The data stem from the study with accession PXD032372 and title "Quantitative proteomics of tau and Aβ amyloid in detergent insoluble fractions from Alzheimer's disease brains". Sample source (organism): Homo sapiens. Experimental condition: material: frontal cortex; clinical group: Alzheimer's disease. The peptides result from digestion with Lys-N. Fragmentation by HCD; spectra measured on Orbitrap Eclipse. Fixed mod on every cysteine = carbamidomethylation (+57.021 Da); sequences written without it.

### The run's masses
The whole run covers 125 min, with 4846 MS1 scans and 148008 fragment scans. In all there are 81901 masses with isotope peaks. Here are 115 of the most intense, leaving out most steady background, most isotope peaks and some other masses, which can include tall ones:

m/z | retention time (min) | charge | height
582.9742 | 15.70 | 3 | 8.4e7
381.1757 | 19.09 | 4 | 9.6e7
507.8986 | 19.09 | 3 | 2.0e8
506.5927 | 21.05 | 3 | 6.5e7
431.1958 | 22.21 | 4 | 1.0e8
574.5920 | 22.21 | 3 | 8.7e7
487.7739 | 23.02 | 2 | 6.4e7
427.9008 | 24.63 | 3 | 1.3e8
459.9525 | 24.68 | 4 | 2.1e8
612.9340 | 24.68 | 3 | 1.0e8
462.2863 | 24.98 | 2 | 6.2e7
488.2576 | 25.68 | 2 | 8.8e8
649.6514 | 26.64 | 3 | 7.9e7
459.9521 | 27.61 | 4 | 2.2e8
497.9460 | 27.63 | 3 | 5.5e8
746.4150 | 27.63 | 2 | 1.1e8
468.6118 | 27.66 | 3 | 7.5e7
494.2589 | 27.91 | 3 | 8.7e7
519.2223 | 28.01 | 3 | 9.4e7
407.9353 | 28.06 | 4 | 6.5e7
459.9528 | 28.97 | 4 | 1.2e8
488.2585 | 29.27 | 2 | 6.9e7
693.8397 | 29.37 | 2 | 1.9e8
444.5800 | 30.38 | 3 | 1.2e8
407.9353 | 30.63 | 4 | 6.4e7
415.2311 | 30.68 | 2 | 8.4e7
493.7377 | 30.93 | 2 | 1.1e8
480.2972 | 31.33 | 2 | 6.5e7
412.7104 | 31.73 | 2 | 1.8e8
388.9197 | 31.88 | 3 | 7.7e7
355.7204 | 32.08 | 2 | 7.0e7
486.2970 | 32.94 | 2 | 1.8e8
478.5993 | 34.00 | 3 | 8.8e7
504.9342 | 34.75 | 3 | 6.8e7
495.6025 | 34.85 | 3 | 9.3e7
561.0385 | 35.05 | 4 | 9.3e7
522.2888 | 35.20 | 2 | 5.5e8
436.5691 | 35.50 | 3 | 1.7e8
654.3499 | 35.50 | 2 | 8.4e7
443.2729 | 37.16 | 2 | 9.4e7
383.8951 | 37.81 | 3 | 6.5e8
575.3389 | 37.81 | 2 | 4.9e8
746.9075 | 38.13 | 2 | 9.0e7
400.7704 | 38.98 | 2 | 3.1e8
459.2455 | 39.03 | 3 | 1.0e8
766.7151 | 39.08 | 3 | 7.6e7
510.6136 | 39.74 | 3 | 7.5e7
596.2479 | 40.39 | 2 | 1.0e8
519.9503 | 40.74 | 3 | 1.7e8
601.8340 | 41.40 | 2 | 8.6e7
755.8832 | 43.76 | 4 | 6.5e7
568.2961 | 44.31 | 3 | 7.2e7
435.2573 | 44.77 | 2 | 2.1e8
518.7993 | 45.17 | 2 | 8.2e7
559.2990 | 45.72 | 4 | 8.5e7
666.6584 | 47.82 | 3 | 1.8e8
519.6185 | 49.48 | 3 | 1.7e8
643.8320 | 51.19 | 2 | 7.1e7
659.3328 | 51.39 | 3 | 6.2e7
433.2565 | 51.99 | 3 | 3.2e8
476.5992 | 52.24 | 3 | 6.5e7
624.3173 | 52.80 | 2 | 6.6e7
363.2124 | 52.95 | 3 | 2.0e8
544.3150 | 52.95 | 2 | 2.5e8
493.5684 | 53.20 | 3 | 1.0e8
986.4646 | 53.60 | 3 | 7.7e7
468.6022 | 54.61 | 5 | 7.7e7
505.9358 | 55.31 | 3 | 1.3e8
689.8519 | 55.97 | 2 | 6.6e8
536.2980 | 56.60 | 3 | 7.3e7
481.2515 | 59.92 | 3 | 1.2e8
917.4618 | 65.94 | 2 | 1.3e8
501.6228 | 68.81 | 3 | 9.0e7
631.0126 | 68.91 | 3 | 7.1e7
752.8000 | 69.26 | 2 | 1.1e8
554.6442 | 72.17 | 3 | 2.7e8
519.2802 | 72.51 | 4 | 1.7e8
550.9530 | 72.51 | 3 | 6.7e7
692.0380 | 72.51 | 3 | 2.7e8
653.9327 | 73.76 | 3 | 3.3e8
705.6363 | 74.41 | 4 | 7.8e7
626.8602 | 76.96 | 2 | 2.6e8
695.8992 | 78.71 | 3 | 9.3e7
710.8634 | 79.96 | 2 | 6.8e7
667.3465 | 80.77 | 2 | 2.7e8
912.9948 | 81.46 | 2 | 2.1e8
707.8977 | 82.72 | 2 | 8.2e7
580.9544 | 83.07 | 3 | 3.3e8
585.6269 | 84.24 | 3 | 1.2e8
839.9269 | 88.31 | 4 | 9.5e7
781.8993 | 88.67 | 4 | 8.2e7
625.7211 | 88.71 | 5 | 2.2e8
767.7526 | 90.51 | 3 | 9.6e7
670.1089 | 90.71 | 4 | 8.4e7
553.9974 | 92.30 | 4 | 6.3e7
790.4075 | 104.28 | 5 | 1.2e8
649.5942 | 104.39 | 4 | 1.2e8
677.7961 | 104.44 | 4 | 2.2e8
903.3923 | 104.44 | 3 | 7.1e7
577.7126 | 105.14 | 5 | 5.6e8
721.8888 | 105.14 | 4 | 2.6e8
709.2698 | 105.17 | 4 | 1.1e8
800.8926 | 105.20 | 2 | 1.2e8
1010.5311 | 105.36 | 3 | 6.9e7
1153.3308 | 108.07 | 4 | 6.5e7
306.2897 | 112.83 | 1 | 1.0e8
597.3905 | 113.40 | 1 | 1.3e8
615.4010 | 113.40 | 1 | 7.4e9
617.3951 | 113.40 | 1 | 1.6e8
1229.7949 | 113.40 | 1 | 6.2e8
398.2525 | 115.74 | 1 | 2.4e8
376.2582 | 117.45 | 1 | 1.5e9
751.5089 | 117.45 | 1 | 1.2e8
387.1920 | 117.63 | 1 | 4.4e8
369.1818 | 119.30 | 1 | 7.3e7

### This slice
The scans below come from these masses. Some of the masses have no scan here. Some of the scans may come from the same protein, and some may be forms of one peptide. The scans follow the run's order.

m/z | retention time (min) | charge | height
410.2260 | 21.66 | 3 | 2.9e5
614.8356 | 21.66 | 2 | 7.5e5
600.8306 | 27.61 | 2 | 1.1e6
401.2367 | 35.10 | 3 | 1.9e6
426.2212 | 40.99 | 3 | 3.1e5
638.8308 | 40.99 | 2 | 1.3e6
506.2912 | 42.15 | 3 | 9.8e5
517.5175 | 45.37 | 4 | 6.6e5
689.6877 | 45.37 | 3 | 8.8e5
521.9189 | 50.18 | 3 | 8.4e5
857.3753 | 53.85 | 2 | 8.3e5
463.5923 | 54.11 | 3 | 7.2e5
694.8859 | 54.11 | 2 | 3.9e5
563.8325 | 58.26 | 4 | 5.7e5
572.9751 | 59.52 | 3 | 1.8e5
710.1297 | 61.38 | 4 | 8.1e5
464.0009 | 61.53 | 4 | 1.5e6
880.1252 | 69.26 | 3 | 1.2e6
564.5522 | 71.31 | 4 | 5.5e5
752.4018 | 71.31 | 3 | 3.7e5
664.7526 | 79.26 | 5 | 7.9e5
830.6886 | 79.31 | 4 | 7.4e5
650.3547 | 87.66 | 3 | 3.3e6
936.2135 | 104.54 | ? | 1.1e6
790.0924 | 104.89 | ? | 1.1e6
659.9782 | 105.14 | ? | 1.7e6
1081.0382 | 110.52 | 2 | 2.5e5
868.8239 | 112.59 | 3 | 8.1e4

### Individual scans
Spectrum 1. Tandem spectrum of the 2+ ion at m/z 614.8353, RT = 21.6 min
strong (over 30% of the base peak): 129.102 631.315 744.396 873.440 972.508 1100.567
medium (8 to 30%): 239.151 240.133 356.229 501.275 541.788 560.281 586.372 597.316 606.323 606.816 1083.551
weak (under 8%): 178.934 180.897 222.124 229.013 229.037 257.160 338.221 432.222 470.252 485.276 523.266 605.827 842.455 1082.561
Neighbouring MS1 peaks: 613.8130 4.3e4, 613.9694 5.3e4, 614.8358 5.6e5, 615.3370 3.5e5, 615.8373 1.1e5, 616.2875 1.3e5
Fragment assignments:
| m/z | ion |
|---|---|
| 432.222 | y4 |
| 560.281 | y5 |
| 631.315 | y6 |
| 744.396 | y7 |
| 873.440 | y8 |
| 972.508 | y9 |
| 1100.567 | y10 |
| 257.160 | b2 |
| 356.229 | b3 |
| 485.276 | b4 |
| 1082.561 | y10-H2O |
| 1083.551 | y10-NH3 |
| 541.788 | y10-H2O++ |
| 239.151 | b2-H2O |
| 240.133 | b2-NH3 |
| 338.221 | b3-H2O |
| 605.827 | p-H2O++ |
| 606.323 | p-NH3++ |
Matches:
- KQVEIAQREGA, probability 0.99
From: Argininosuccinate synthase (ASS1, P00966)

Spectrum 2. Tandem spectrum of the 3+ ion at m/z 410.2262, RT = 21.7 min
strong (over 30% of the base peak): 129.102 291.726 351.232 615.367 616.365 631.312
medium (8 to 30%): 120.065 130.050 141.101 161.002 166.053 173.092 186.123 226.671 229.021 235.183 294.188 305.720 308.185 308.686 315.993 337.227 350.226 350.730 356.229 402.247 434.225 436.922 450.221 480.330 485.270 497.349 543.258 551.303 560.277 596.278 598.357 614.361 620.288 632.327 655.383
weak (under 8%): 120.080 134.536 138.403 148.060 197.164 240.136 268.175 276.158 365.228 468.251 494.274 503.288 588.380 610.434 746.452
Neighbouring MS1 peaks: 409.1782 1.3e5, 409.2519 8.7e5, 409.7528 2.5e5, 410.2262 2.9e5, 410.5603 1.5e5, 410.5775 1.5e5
Same neutral mass as scan 1, at another charge and at about the same time. The peaks in common include that scan's b3, b4, y5 and y6.
Fragment assignments:
| m/z | ion |
|---|---|
| 560.277 | y5 |
| 631.312 | y6 |
| 356.229 | b3 |
| 485.270 | b4 |
| 598.357 | b5 |
| 240.136 | b2-NH3 |
| 120.080 | b2-H2O++ |
Matches:
- KQVEIAQREGA, probability 0.90
From: Argininosuccinate synthase (ASS1, P00966)

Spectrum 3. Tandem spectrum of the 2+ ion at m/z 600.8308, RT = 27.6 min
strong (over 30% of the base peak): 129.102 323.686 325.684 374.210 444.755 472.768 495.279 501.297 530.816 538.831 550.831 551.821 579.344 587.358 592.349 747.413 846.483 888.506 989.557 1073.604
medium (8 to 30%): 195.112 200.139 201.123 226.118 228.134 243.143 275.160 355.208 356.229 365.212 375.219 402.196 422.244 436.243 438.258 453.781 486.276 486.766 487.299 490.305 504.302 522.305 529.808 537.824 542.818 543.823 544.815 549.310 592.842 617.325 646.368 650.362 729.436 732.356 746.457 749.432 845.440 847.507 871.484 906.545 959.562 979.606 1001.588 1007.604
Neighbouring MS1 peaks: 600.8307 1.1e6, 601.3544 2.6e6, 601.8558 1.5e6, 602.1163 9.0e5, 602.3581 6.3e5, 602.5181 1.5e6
Fragment assignments:
| m/z | ion |
|---|---|
| 402.196 | y4 |
| 617.325 | y6 |
| 732.356 | y7 |
| 845.440 | y8 |
| 243.143 | b2 |
| 356.229 | b3 |
| 226.118 | b2-NH3 |
Matches:
- KNILDSKPTAN, probability 0.90
From: Coronin-1C (CORO1C, Q9ULV4)

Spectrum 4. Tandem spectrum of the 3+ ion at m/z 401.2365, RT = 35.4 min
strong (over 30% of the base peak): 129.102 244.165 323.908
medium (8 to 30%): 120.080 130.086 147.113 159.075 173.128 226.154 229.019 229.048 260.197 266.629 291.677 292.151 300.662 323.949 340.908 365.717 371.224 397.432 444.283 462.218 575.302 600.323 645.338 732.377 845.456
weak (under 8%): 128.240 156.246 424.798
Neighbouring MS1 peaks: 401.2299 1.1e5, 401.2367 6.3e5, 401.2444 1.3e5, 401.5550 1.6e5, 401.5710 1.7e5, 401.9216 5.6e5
Fragment assignments:
| m/z | ion |
|---|---|
| 147.113 | y1 |
| 244.165 | y2 |
| 444.283 | y4 |
| 129.102 | b2++ |
| 266.629 | b4++ |
| 645.338 | b5 |
| 845.456 | b7 |
| 130.086 | y1-NH3 |
| 226.154 | y2-H2O |
Matches:
- KKCDLISIPK, probability 0.99
From: Coronin-1C (CORO1C, Q9ULV4)

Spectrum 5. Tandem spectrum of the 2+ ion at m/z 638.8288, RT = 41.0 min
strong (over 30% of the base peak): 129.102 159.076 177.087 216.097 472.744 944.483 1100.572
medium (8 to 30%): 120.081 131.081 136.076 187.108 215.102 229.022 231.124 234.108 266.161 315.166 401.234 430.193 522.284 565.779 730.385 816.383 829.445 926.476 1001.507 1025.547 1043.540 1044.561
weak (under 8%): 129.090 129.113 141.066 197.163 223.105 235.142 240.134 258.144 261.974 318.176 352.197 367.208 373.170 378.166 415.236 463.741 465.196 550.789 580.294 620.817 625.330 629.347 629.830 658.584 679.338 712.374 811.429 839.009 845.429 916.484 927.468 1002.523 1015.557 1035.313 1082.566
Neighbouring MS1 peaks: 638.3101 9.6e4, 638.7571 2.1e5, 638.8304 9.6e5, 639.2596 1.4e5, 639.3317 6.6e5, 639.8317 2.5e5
Fragment assignments:
| m/z | ion |
|---|---|
| 177.087 | y2 |
| 234.108 | y3 |
| 266.161 | b2 |
| 367.208 | b3 |
| 730.385 | b6 |
| 829.445 | b7 |
| 415.236 | b7++ |
| 944.483 | b8 |
| 472.744 | b8++ |
| 1043.540 | b9 |
| 522.284 | b9++ |
| 1100.572 | b10 |
| 550.789 | b10++ |
| 159.076 | y2-H2O |
| 216.097 | y3-H2O |
| 315.166 | y4-H2O |
| 430.193 | y5-H2O |
| 565.779 | y11-H2O++ |
| 712.374 | b6-H2O |
| 926.476 | b8-H2O |
| 463.741 | b8-H2O++ |
| 1025.547 | b9-H2O |
| 1082.566 | b10-H2O |
| 916.484 | a8 |
| 1015.557 | a9 |
| 629.830 | p-H2O++ |
| 187.108 | internal VD-CO |
| 215.102 | internal VD |
| 240.134 | internal VGT-H2O |
| 258.144 | internal VGT |
| 352.197 | internal HTL |
| 373.170 | internal DVGT |
| 378.166 | internal YVD |
| 465.196 | internal SYVD |
| 136.076 | imm. Y |
Matches:
- KHTLSYVDVGTG, probability 0.99
From: Succinate dehydrogenase [ubiquinone] flavoprotein subunit, mitochondrial (SDHA, P31040)

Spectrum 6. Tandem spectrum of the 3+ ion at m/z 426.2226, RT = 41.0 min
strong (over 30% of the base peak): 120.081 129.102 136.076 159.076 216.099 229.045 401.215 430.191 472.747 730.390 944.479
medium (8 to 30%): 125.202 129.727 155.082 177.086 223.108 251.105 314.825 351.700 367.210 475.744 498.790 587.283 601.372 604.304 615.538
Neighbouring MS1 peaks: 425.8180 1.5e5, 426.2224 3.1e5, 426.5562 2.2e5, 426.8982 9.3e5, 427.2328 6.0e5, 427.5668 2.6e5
Same neutral mass as scan 5, in a different charge state and at about the same time. The peaks in common include scan 5's b3, b6, b8, b8++ and y2.
Fragment assignments:
| m/z | ion |
|---|---|
| 177.086 | y2 |
| 367.210 | b3 |
| 730.390 | b6 |
| 944.479 | b8 |
| 472.747 | b8++ |
| 159.076 | y2-H2O |
| 216.099 | y3-H2O |
| 430.191 | y5-H2O |
| 223.108 | internal SY-CO |
| 251.105 | internal SY |
| 136.076 | imm. Y |
Matches:
- KHTLSYVDVGTG, probability 0.90
From: Succinate dehydrogenase [ubiquinone] flavoprotein subunit, mitochondrial (SDHA, P31040)

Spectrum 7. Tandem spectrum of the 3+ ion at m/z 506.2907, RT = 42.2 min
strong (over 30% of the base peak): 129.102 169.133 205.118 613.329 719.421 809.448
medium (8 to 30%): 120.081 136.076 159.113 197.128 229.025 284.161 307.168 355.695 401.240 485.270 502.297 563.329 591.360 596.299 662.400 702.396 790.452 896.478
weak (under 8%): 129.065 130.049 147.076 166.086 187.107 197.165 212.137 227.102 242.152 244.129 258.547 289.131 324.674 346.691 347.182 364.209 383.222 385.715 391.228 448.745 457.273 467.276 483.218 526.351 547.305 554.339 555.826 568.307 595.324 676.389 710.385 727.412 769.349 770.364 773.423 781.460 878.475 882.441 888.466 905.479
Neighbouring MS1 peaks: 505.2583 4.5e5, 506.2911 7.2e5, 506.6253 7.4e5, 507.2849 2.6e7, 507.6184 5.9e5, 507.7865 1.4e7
Fragment assignments:
| m/z | ion |
|---|---|
| 166.086 | y1 |
| 563.329 | y4 |
| 662.400 | y5 |
| 719.421 | y6 |
| 790.452 | y7 |
| 905.479 | y8 |
| 129.102 | b2++ |
| 727.412 | b6 |
| 364.209 | b6++ |
| 555.826 | b10++ |
| 676.389 | b12++ |
| 702.396 | y6-NH3 |
| 773.423 | y7-NH3 |
| 888.466 | y8-NH3 |
| 710.385 | b6-NH3 |
| 355.695 | b6-NH3++ |
| 547.305 | b10-NH3++ |
| 120.081 | imm. F |
Matches:
- KKIQNDAGVRIQF, probability 0.99
From: Far upstream element-binding protein 2 (KHSRP, Q92945) (or a close relative)
Looks chimeric with: KGGEIQPVSV (2+, m/z 507.28): y2 205.118, y4 401.240, b5 485.270, b6 613.329, b8 809.448, b9 896.478

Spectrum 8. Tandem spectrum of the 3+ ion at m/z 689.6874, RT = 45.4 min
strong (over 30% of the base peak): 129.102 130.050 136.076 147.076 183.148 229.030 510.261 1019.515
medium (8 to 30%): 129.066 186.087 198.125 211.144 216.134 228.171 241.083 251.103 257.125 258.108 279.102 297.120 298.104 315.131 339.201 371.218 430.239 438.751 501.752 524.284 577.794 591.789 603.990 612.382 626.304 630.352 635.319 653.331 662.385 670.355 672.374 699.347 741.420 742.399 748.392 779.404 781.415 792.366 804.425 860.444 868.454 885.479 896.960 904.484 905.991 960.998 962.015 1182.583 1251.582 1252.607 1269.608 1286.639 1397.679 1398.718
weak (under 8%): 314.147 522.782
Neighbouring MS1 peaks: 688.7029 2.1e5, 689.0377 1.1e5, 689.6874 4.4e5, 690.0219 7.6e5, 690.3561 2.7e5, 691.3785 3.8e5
Fragment assignments:
| m/z | ion |
|---|---|
| 147.076 | y1 |
| 670.355 | y6 |
| 885.479 | y8 |
| 228.171 | b2 |
| 612.382 | b5 |
| 741.420 | b6 |
| 371.218 | b6++ |
| 904.484 | b7 |
| 1019.515 | b8 |
| 510.261 | b8++ |
| 1182.583 | b9 |
| 591.789 | b9++ |
| 1269.608 | b10 |
| 635.319 | b10++ |
| 1397.679 | b11 |
| 699.347 | b11++ |
| 804.425 | b13++ |
| 868.454 | b14++ |
| 896.960 | b15++ |
| 960.998 | b16++ |
| 129.066 | y1-H2O |
| 130.050 | y1-NH3 |
| 257.125 | y2-H2O |
| 258.108 | y2-NH3 |
| 314.147 | y3-H2O |
| 315.131 | y3-NH3 |
| 653.331 | y6-NH3 |
| 781.415 | y7-NH3 |
| 211.144 | b2-NH3 |
| 501.752 | b8-NH3++ |
| 1251.582 | b10-H2O |
| 1252.607 | b10-NH3 |
| 626.304 | b10-H2O++ |
| 186.087 | internal QG |
| 198.125 | internal SK-H2O |
| 216.134 | internal SK |
| 251.103 | internal YS |
| 339.201 | internal PIQ |
| 524.284 | internal PIQGQ |
| 136.076 | imm. Y |
Matches:
- KVRIDEYDYSKPIQGQQ, probability 0.99
From: Succinate dehydrogenase [ubiquinone] flavoprotein subunit, mitochondrial (SDHA, P31040)

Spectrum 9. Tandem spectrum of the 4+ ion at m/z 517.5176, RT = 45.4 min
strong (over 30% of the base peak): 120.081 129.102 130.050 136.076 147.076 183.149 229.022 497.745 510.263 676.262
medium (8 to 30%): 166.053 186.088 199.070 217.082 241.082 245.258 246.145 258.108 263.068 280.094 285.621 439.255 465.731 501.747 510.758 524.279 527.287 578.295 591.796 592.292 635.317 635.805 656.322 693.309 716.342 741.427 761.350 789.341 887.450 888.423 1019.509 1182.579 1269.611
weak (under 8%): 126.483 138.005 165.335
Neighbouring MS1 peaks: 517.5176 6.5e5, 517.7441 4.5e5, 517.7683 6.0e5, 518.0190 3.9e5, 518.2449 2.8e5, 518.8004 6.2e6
Same neutral mass as scan 8, at another charge and at about the same time. The peaks in common include that scan's b6, b8, b8++, b9, b9++, b10, b10++ and y1.
Fragment assignments:
| m/z | ion |
|---|---|
| 147.076 | y1 |
| 741.427 | b6 |
| 1019.509 | b8 |
| 510.263 | b8++ |
| 1182.579 | b9 |
| 591.796 | b9++ |
| 1269.611 | b10 |
| 635.317 | b10++ |
| 130.050 | y1-NH3 |
| 258.108 | y2-NH3 |
| 887.450 | b7-NH3 |
| 501.747 | b8-NH3++ |
| 186.088 | internal QG |
| 524.279 | internal PIQGQ |
| 136.076 | imm. Y |
| 592.292 | b9++ iso1 |
Matches:
- KVRIDEYDYSKPIQGQQ, probability 0.90
From: Succinate dehydrogenase [ubiquinone] flavoprotein subunit, mitochondrial (SDHA, P31040)

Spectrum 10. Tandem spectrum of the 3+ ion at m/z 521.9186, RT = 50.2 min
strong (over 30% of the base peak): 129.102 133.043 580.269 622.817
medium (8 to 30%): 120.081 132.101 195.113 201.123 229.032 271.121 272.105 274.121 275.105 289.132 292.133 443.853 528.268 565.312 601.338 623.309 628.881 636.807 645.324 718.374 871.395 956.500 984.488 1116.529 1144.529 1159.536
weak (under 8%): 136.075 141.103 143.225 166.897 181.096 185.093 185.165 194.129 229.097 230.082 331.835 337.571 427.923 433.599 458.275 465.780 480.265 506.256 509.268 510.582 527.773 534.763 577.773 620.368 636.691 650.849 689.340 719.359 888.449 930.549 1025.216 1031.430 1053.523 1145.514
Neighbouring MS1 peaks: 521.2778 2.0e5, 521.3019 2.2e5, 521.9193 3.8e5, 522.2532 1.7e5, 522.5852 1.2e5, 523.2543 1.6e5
Fragment assignments:
| m/z | ion |
|---|---|
| 132.101 | y1 |
| 292.133 | y2 |
| 289.132 | b2 |
| 1159.536 | b10 |
| 580.269 | b10++ |
| 636.807 | b11++ |
| 274.121 | y2-H2O |
| 271.121 | b2-H2O |
| 272.105 | b2-NH3 |
| 133.043 | imm. C(cam) |
Matches:
- KCPALRESCGLCL, probability 0.90
From: Plexin-A1 (PLXNA1, Q9UIW2)

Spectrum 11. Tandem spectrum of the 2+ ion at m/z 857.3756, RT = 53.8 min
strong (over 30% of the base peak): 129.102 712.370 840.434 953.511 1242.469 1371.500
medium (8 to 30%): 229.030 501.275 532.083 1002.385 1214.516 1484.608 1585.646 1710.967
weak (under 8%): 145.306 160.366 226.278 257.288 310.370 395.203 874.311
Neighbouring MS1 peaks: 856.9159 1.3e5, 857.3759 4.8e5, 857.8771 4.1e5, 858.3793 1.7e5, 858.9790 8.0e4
Fragment assignments: none made
Matches: not identified

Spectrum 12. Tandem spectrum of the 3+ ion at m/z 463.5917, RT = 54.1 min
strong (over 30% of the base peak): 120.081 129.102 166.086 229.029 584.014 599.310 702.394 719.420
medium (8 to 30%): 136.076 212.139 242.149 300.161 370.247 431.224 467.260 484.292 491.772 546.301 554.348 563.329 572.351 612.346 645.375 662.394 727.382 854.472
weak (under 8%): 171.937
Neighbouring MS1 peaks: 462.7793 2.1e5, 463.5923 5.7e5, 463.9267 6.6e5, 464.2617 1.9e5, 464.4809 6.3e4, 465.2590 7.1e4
Relative to scan 7, the neutral mass is about 128.10 Da lighter. The peaks in common include that scan's y1, y4, y5 and y6. Shifted by that mass, divided by the ion's charge: scan 7's b6 to 599.310 (b5 here), b6++ to 300.161 (b5++ here), b10++ to 491.772 (b9++ here), b12++ to 612.346 (b11++ here).
Fragment assignments:
| m/z | ion |
|---|---|
| 166.086 | y1 |
| 563.329 | y4 |
| 662.394 | y5 |
| 719.420 | y6 |
| 370.247 | b3 |
| 484.292 | b4 |
| 599.310 | b5 |
| 300.161 | b5++ |
| 727.382 | b7 |
| 491.772 | b9++ |
| 612.346 | b11++ |
| 546.301 | y4-NH3 |
| 645.375 | y5-NH3 |
| 702.394 | y6-NH3 |
| 467.260 | b4-NH3 |
| 242.149 | internal IQ |
| 120.081 | imm. F |
Matches:
- KIQNDAGVRIQF, probability 0.99
From: Far upstream element-binding protein 2 (KHSRP, Q92945) (or a close relative)

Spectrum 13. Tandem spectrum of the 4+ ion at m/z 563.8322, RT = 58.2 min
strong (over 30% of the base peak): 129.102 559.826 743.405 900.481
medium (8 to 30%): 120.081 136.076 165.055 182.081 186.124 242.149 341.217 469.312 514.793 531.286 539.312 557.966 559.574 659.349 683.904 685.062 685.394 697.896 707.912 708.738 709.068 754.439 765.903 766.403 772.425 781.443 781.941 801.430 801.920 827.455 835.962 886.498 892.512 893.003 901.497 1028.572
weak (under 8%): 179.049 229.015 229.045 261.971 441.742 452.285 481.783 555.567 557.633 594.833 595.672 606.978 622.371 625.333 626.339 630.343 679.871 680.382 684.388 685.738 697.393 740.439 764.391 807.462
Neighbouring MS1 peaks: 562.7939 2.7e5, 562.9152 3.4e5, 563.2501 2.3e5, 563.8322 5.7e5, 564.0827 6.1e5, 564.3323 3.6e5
Fragment assignments:
| m/z | ion |
|---|---|
| 531.286 | y5 |
| 659.349 | y6 |
| 772.425 | y7 |
| 900.481 | y8 |
| 1028.572 | y9 |
| 514.793 | y9++ |
| 743.405 | y14++ |
| 807.462 | y15++ |
| 835.962 | y16++ |
| 557.633 | y16+++ |
| 892.512 | y17++ |
| 685.062 | y20+++ |
| 708.738 | y21+++ |
| 469.312 | b5 |
| 441.742 | y8-H2O++ |
| 827.455 | y16-NH3++ |
| 120.081 | b3-H2O++ |
| 452.285 | b5-NH3 |
| 559.574 | p-NH3++++ |
| 242.149 | internal AGL |
| 341.217 | internal AGLV |
| 559.826 | p-NH3++++ iso1 |
| 685.394 | y20+++ iso1 |
| 709.068 | y21+++ iso1 |
Matches:
- KAGLVIGKGGETIKQLQERAGV, probability 0.99
From: Far upstream element-binding protein 2 (KHSRP, Q92945) (or a close relative)

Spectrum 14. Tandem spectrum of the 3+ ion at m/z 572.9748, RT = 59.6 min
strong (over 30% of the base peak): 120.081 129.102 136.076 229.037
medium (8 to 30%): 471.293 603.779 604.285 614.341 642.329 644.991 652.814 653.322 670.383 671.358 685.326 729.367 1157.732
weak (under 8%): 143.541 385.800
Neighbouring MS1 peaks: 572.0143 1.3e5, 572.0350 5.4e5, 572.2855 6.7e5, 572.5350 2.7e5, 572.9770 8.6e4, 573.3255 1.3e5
Fragment assignments: none made
Matches: none found

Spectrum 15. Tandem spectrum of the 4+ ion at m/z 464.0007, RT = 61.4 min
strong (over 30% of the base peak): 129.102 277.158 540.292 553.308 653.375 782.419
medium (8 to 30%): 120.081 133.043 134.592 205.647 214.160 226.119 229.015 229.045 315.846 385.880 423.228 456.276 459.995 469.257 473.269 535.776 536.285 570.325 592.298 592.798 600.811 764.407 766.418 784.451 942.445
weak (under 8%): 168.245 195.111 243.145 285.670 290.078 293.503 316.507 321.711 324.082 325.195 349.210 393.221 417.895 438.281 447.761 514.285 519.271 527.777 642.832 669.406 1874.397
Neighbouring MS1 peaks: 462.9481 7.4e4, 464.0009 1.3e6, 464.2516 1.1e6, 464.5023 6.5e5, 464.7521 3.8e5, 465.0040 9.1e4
Fragment assignments:
| m/z | ion |
|---|---|
| 469.257 | y3 |
| 540.292 | y4 |
| 653.375 | y5 |
| 782.419 | y6 |
| 942.445 | y7 |
| 535.776 | y8++ |
| 592.798 | y9++ |
| 570.325 | b5 |
| 285.670 | b5++ |
| 669.406 | b6 |
| 456.276 | b8++ |
| 536.285 | b9++ |
| 600.811 | b10++ |
| 514.285 | b13+++ |
| 764.407 | y6-H2O |
| 134.592 | b2-NH3++ |
| 325.195 | b3-NH3 |
| 438.281 | b4-NH3 |
| 553.308 | b5-NH3 |
| 277.158 | b5-NH3++ |
| 766.418 | b7-NH3 |
| 447.761 | b8-NH3++ |
| 527.777 | b9-NH3++ |
| 592.298 | b10-NH3++ |
| 243.145 | internal NK |
| 290.078 | internal CE |
| 120.081 | imm. F |
| 133.043 | imm. C(cam) |
Matches:
- KRGLDVNKCEIARFF, probability 0.99
From: Coronin-1C (CORO1C, Q9ULV4)

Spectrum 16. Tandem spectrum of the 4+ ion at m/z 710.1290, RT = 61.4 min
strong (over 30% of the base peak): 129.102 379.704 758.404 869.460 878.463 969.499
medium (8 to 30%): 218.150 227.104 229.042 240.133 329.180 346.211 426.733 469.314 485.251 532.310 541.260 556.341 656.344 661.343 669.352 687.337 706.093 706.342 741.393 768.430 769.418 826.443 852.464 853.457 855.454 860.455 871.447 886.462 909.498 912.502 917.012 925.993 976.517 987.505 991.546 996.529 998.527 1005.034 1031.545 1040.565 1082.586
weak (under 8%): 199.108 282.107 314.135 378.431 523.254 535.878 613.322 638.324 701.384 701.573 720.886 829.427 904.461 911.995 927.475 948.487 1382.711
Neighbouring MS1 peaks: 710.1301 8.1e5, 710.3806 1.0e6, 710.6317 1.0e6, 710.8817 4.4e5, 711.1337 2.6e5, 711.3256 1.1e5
Fragment assignments:
| m/z | ion |
|---|---|
| 218.150 | y2 |
| 346.211 | y3 |
| 532.310 | y5 |
| 661.343 | y6 |
| 758.404 | y7 |
| 379.704 | y7++ |
| 829.427 | y8 |
| 886.462 | y9 |
| 987.505 | y10 |
| 878.463 | y17++ |
| 469.314 | b4 |
| 556.341 | b5 |
| 768.430 | b7 |
| 855.454 | b8 |
| 969.499 | b10 |
| 485.251 | b10++ |
| 1082.586 | b11 |
| 869.460 | b17++ |
| 925.993 | b18++ |
| 976.517 | b19++ |
| 1005.034 | b20++ |
| 1040.565 | b21++ |
| 769.418 | b23+++ |
| 329.180 | y3-NH3 |
| 860.455 | b17-H2O++ |
| 917.012 | b18-H2O++ |
| 996.529 | b20-NH3++ |
| 1031.545 | b21-H2O++ |
| 199.108 | internal PE-CO |
| 227.104 | internal PE |
| 314.135 | internal PES |
| 541.260 | internal PESVQ |
| 669.352 | internal PESVQK |
Matches:
- KVQISPDSGGLPERSVSLTGAPESVQKA, probability 0.99
From: Far upstream element-binding protein 2 (KHSRP, Q92945)

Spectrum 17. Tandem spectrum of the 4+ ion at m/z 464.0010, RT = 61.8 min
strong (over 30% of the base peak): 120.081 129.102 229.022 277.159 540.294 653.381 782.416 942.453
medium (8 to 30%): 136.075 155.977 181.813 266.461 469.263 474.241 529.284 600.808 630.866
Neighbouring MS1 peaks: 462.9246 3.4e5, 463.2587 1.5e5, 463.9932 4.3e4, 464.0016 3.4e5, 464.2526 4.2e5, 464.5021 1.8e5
The same precursor as scan 15 and at about the same time. Shared peaks include that scan's b10++, y3, y4, y5, y6 and y7.
Fragment assignments:
| m/z | ion |
|---|---|
| 469.263 | y3 |
| 540.294 | y4 |
| 653.381 | y5 |
| 782.416 | y6 |
| 942.453 | y7 |
| 600.808 | b10++ |
| 277.159 | b5-NH3++ |
| 120.081 | imm. F |
Matches:
- KRGLDVNKCEIARFF, probability 0.90
From: Coronin-1C (CORO1C, Q9ULV4)

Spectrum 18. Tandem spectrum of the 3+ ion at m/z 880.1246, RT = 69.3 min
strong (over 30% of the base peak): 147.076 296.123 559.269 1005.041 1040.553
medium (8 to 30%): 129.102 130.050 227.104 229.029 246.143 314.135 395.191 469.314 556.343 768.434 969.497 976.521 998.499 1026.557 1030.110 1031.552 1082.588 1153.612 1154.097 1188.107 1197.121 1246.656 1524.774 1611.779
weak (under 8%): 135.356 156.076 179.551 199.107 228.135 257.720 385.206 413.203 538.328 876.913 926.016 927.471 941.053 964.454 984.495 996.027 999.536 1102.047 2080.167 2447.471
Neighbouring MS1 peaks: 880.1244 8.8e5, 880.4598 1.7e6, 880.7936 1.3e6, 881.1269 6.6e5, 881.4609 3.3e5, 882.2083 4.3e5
Compared with scan 16, this peptide measures about 199.13 Da lighter. The peaks in common include that scan's b4, b5, b7, b10, b11, b19++, b20++ and b21++. Shifted by that mass: scan 16's y3 to 147.076 (y1 here), y7 to 559.269 (y5 here).
Fragment assignments:
| m/z | ion |
|---|---|
| 147.076 | y1 |
| 246.143 | y2 |
| 559.269 | y5 |
| 469.314 | b4 |
| 556.343 | b5 |
| 768.434 | b7 |
| 969.497 | b10 |
| 1082.588 | b11 |
| 926.016 | b18++ |
| 976.521 | b19++ |
| 1005.041 | b20++ |
| 1040.553 | b21++ |
| 1153.612 | b23++ |
| 1197.121 | b24++ |
| 1246.656 | b25++ |
| 130.050 | y1-NH3 |
| 228.135 | y2-H2O |
| 927.471 | y19-NH3++ |
| 984.495 | y20-H2O++ |
| 538.328 | b5-H2O |
| 996.027 | b20-H2O++ |
| 1031.552 | b21-H2O++ |
| 1188.107 | b24-H2O++ |
| 199.107 | internal PE-CO |
| 227.104 | internal PE |
| 296.123 | internal PES-H2O |
| 314.135 | internal PES |
| 413.203 | internal ISPD |
Matches:
- KVQISPDSGGLPERSVSLTGAPESVQ, probability 0.90
From: Far upstream element-binding protein 2 (KHSRP, Q92945)

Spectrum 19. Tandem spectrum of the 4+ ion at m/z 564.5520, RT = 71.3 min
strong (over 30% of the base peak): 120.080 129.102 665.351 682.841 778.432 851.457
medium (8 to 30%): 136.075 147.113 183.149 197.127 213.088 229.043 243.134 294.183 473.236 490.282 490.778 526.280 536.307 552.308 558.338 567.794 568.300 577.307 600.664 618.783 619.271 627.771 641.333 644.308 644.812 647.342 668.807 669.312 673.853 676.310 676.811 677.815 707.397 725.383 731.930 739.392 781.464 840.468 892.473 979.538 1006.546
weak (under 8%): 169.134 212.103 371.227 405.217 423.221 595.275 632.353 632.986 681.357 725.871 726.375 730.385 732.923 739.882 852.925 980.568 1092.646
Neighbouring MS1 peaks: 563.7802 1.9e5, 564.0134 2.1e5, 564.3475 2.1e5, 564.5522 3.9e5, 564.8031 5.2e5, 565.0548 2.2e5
Fragment assignments:
| m/z | ion |
|---|---|
| 147.113 | y1 |
| 294.183 | y2 |
| 423.221 | y3 |
| 536.307 | y4 |
| 665.351 | y5 |
| 778.432 | y6 |
| 1006.546 | y8 |
| 552.308 | y9++ |
| 473.236 | b4 |
| 641.333 | b6 |
| 840.468 | b8 |
| 526.280 | b10++ |
| 682.841 | b13++ |
| 739.392 | b14++ |
| 129.102 | y1-H2O |
| 405.217 | y3-H2O |
| 647.342 | y5-H2O |
| 567.794 | b11-H2O++ |
| 568.300 | b11-NH3++ |
| 730.385 | b14-H2O++ |
| 851.457 | b16-H2O++ |
| 212.103 | internal PN |
| 213.088 | internal DP |
| 243.134 | internal LE |
| 120.080 | imm. F |
Matches:
- KTQDPAKAPNTPDILEIEFK, probability 0.99
From: Argininosuccinate synthase (ASS1, P00966)

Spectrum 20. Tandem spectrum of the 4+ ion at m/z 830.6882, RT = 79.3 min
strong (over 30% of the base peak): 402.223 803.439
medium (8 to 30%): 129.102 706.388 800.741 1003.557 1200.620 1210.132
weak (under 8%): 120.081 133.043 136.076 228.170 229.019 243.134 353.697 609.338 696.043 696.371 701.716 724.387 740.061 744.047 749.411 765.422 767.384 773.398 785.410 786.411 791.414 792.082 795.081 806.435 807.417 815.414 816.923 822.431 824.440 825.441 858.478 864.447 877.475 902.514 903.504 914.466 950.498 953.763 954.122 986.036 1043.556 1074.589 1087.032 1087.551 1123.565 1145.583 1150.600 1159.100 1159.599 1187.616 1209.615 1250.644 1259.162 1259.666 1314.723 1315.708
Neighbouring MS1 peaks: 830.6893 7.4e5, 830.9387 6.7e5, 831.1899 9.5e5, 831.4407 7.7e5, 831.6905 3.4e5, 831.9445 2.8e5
Fragment assignments:
| m/z | ion |
|---|---|
| 609.338 | y5 |
| 706.388 | y6 |
| 353.697 | y6++ |
| 803.439 | y7 |
| 402.223 | y7++ |
| 902.514 | y8 |
| 1003.557 | y9 |
| 1074.589 | y10 |
| 228.170 | b2 |
| 1314.723 | b11 |
| 986.036 | b17++ |
| 1043.556 | b18++ |
| 696.043 | b18+++ |
| 1123.565 | b19++ |
| 1159.100 | b20++ |
| 1209.615 | b21++ |
| 1259.162 | b22++ |
| 786.411 | y7-NH3 |
| 1200.620 | b21-H2O++ |
| 1250.644 | b22-NH3++ |
| 243.134 | internal LE |
| 133.043 | imm. C(cam) |
| 136.076 | imm. Y |
| 696.371 | b18+++ iso1 |
| 1159.599 | b20++ iso1 |
| 1259.666 | b22++ iso1 |
Matches:
- KVTLEYRPVIDKTLNEADCATVPPAIRSY, probability 0.90
From: Succinate dehydrogenase [ubiquinone] flavoprotein subunit, mitochondrial (SDHA, P31040)

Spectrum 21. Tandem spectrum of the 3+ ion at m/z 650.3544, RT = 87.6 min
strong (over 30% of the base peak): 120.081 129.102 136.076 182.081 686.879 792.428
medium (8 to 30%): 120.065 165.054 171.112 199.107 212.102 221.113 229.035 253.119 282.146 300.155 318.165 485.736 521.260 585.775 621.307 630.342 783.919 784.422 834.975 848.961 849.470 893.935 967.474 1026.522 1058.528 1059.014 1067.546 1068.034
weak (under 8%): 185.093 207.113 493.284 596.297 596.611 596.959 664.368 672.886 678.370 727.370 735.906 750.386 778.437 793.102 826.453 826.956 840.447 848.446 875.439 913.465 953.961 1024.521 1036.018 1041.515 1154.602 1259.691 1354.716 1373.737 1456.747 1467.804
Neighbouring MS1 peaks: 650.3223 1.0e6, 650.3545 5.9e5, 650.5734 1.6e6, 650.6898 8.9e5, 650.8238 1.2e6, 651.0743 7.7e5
Fragment assignments:
| m/z | ion |
|---|---|
| 182.081 | y1 |
| 253.119 | y2 |
| 664.368 | b6 |
| 1259.691 | b11 |
| 630.342 | b11++ |
| 686.879 | b12++ |
| 792.428 | b14++ |
| 848.961 | b15++ |
| 1154.602 | y10-H2O |
| 300.155 | b3-NH3 |
| 678.370 | b12-NH3++ |
| 783.919 | b14-NH3++ |
| 840.447 | b15-NH3++ |
| 212.102 | internal PN |
| 120.081 | imm. F |
| 136.076 | imm. Y |
| 784.422 | b14-NH3++ iso1 |
| 849.470 | b15++ iso1 |
Matches:
- KTSLSFLNRPDLPNLAY, probability 0.90
From: Palmitoyl-protein thioesterase ABHD10, mitochondrial (ABHD10, Q9NUJ1)

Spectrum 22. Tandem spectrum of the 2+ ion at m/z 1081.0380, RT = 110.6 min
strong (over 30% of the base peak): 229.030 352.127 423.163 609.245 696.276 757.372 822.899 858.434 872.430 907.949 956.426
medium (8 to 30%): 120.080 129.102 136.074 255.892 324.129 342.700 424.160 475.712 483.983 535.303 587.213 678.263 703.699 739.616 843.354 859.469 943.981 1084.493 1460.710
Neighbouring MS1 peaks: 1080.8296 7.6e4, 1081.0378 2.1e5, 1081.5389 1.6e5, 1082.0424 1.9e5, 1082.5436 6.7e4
Fragment assignments:
| m/z | ion |
|---|---|
| 352.127 | b3 |
| 423.163 | b4 |
| 609.245 | b5 |
| 696.276 | b6 |
| 956.426 | b8 |
| 822.899 | b15++ |
| 872.430 | b16++ |
| 907.949 | b17++ |
| 678.263 | b6-H2O |
| 324.129 | a3 |
| 120.080 | imm. F |
Matches:
- [+42.0106]-GDHAWSFLKDFLAGGVAAAVS, probability 0.90
From: ADP/ATP translocase 1 (SLC25A4, P12235)

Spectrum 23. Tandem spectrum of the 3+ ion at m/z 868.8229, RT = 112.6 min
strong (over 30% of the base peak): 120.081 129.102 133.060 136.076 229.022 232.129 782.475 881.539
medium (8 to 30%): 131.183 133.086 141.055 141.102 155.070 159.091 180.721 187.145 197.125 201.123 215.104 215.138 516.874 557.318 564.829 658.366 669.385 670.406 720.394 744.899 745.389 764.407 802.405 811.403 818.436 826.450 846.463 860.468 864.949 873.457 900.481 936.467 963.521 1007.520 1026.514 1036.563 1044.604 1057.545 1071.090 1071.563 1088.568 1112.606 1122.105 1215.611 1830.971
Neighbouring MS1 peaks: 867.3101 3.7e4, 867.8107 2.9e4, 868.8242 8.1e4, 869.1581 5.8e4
Fragment assignments:
| m/z | ion |
|---|---|
| 133.060 | y1 |
| 232.129 | y2 |
| 669.385 | b6 |
| 782.475 | b7 |
| 881.539 | b8 |
| 1044.604 | b9 |
| 744.899 | b13++ |
| 215.104 | y2-NH3 |
| 1071.090 | b19-NH3++ |
| 136.076 | imm. Y |
Matches:
- KADIQLLVYTIDDLIDKLSTIVN at M+1, probability 0.90
From: Palmitoyl-protein thioesterase ABHD10, mitochondrial (ABHD10, Q9NUJ1)

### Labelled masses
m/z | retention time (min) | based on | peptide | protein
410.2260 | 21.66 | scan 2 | KQVEIAQREGA | ASS1
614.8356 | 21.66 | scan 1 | KQVEIAQREGA | ASS1
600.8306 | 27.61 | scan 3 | KNILDSKPTAN | CORO1C
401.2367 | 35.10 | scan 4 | KKCDLISIPK | CORO1C
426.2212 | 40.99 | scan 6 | KHTLSYVDVGTG | SDHA
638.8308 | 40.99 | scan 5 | KHTLSYVDVGTG | SDHA
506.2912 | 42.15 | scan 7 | KKIQNDAGVRIQF | KHSRP (or a close relative)
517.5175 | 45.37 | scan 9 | KVRIDEYDYSKPIQGQQ | SDHA
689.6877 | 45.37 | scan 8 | KVRIDEYDYSKPIQGQQ | SDHA
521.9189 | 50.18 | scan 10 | KCPALRESCGLCL | PLXNA1
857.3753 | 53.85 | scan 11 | no label | -
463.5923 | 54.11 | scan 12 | KIQNDAGVRIQF | KHSRP (or a close relative)
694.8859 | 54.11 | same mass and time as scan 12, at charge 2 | KIQNDAGVRIQF | KHSRP (or a close relative)
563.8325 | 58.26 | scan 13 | KAGLVIGKGGETIKQLQERAGV | KHSRP (or a close relative)
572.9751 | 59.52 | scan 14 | no label | -
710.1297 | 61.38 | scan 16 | KVQISPDSGGLPERSVSLTGAPESVQKA | KHSRP
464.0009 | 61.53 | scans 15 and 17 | KRGLDVNKCEIARFF | CORO1C
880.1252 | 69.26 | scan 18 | KVQISPDSGGLPERSVSLTGAPESVQ | KHSRP
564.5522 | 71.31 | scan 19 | KTQDPAKAPNTPDILEIEFK | ASS1
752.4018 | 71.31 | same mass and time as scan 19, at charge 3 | KTQDPAKAPNTPDILEIEFK | ASS1
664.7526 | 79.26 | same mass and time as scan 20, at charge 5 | KVTLEYRPVIDKTLNEADCATVPPAIRSY | SDHA
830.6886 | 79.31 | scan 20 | KVTLEYRPVIDKTLNEADCATVPPAIRSY | SDHA
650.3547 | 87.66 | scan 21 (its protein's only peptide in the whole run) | KTSLSFLNRPDLPNLAY | ABHD10 (rests on one peptide)
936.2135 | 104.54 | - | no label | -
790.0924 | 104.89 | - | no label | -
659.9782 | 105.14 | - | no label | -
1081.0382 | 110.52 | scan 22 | [+42.0106]-GDHAWSFLKDFLAGGVAAAVS | SLC25A4
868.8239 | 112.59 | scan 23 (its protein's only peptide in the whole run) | KADIQLLVYTIDDLIDKLSTIVN at M+1 | ABHD10 (rests on one peptide)

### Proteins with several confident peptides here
- Scans 1, 2 and 19: 2 peptides of Argininosuccinate synthase (ASS1, P00966). These scans cover residues 101-111 and 209-228 of its 412 residues.
- Scans 3, 4, 15 and 17: 3 peptides of Coronin-1C (CORO1C, Q9ULV4). These scans cover residues 322-336 and 407-427 of its 474 residues.
- Scans 5, 6, 8, 9 and 20: 3 peptides of Succinate dehydrogenase [ubiquinone] flavoprotein subunit, mitochondrial (SDHA, P31040). These scans cover residues 598-614 and 624-664 of its 664 residues.
- Scans 7, 12, 13, 16 and 18: 5 peptides of Far upstream element-binding protein 2 (KHSRP, Q92945). These scans cover residues 177-204, 244-265 and 346-358 of its 711 residues. 3 of the peptides could also come from a close relative.
- Scans 21 and 23: 2 peptides of Palmitoyl-protein thioesterase ABHD10, mitochondrial (ABHD10, Q9NUJ1). These scans cover residues 52-68 and 284-306 of its 306 residues.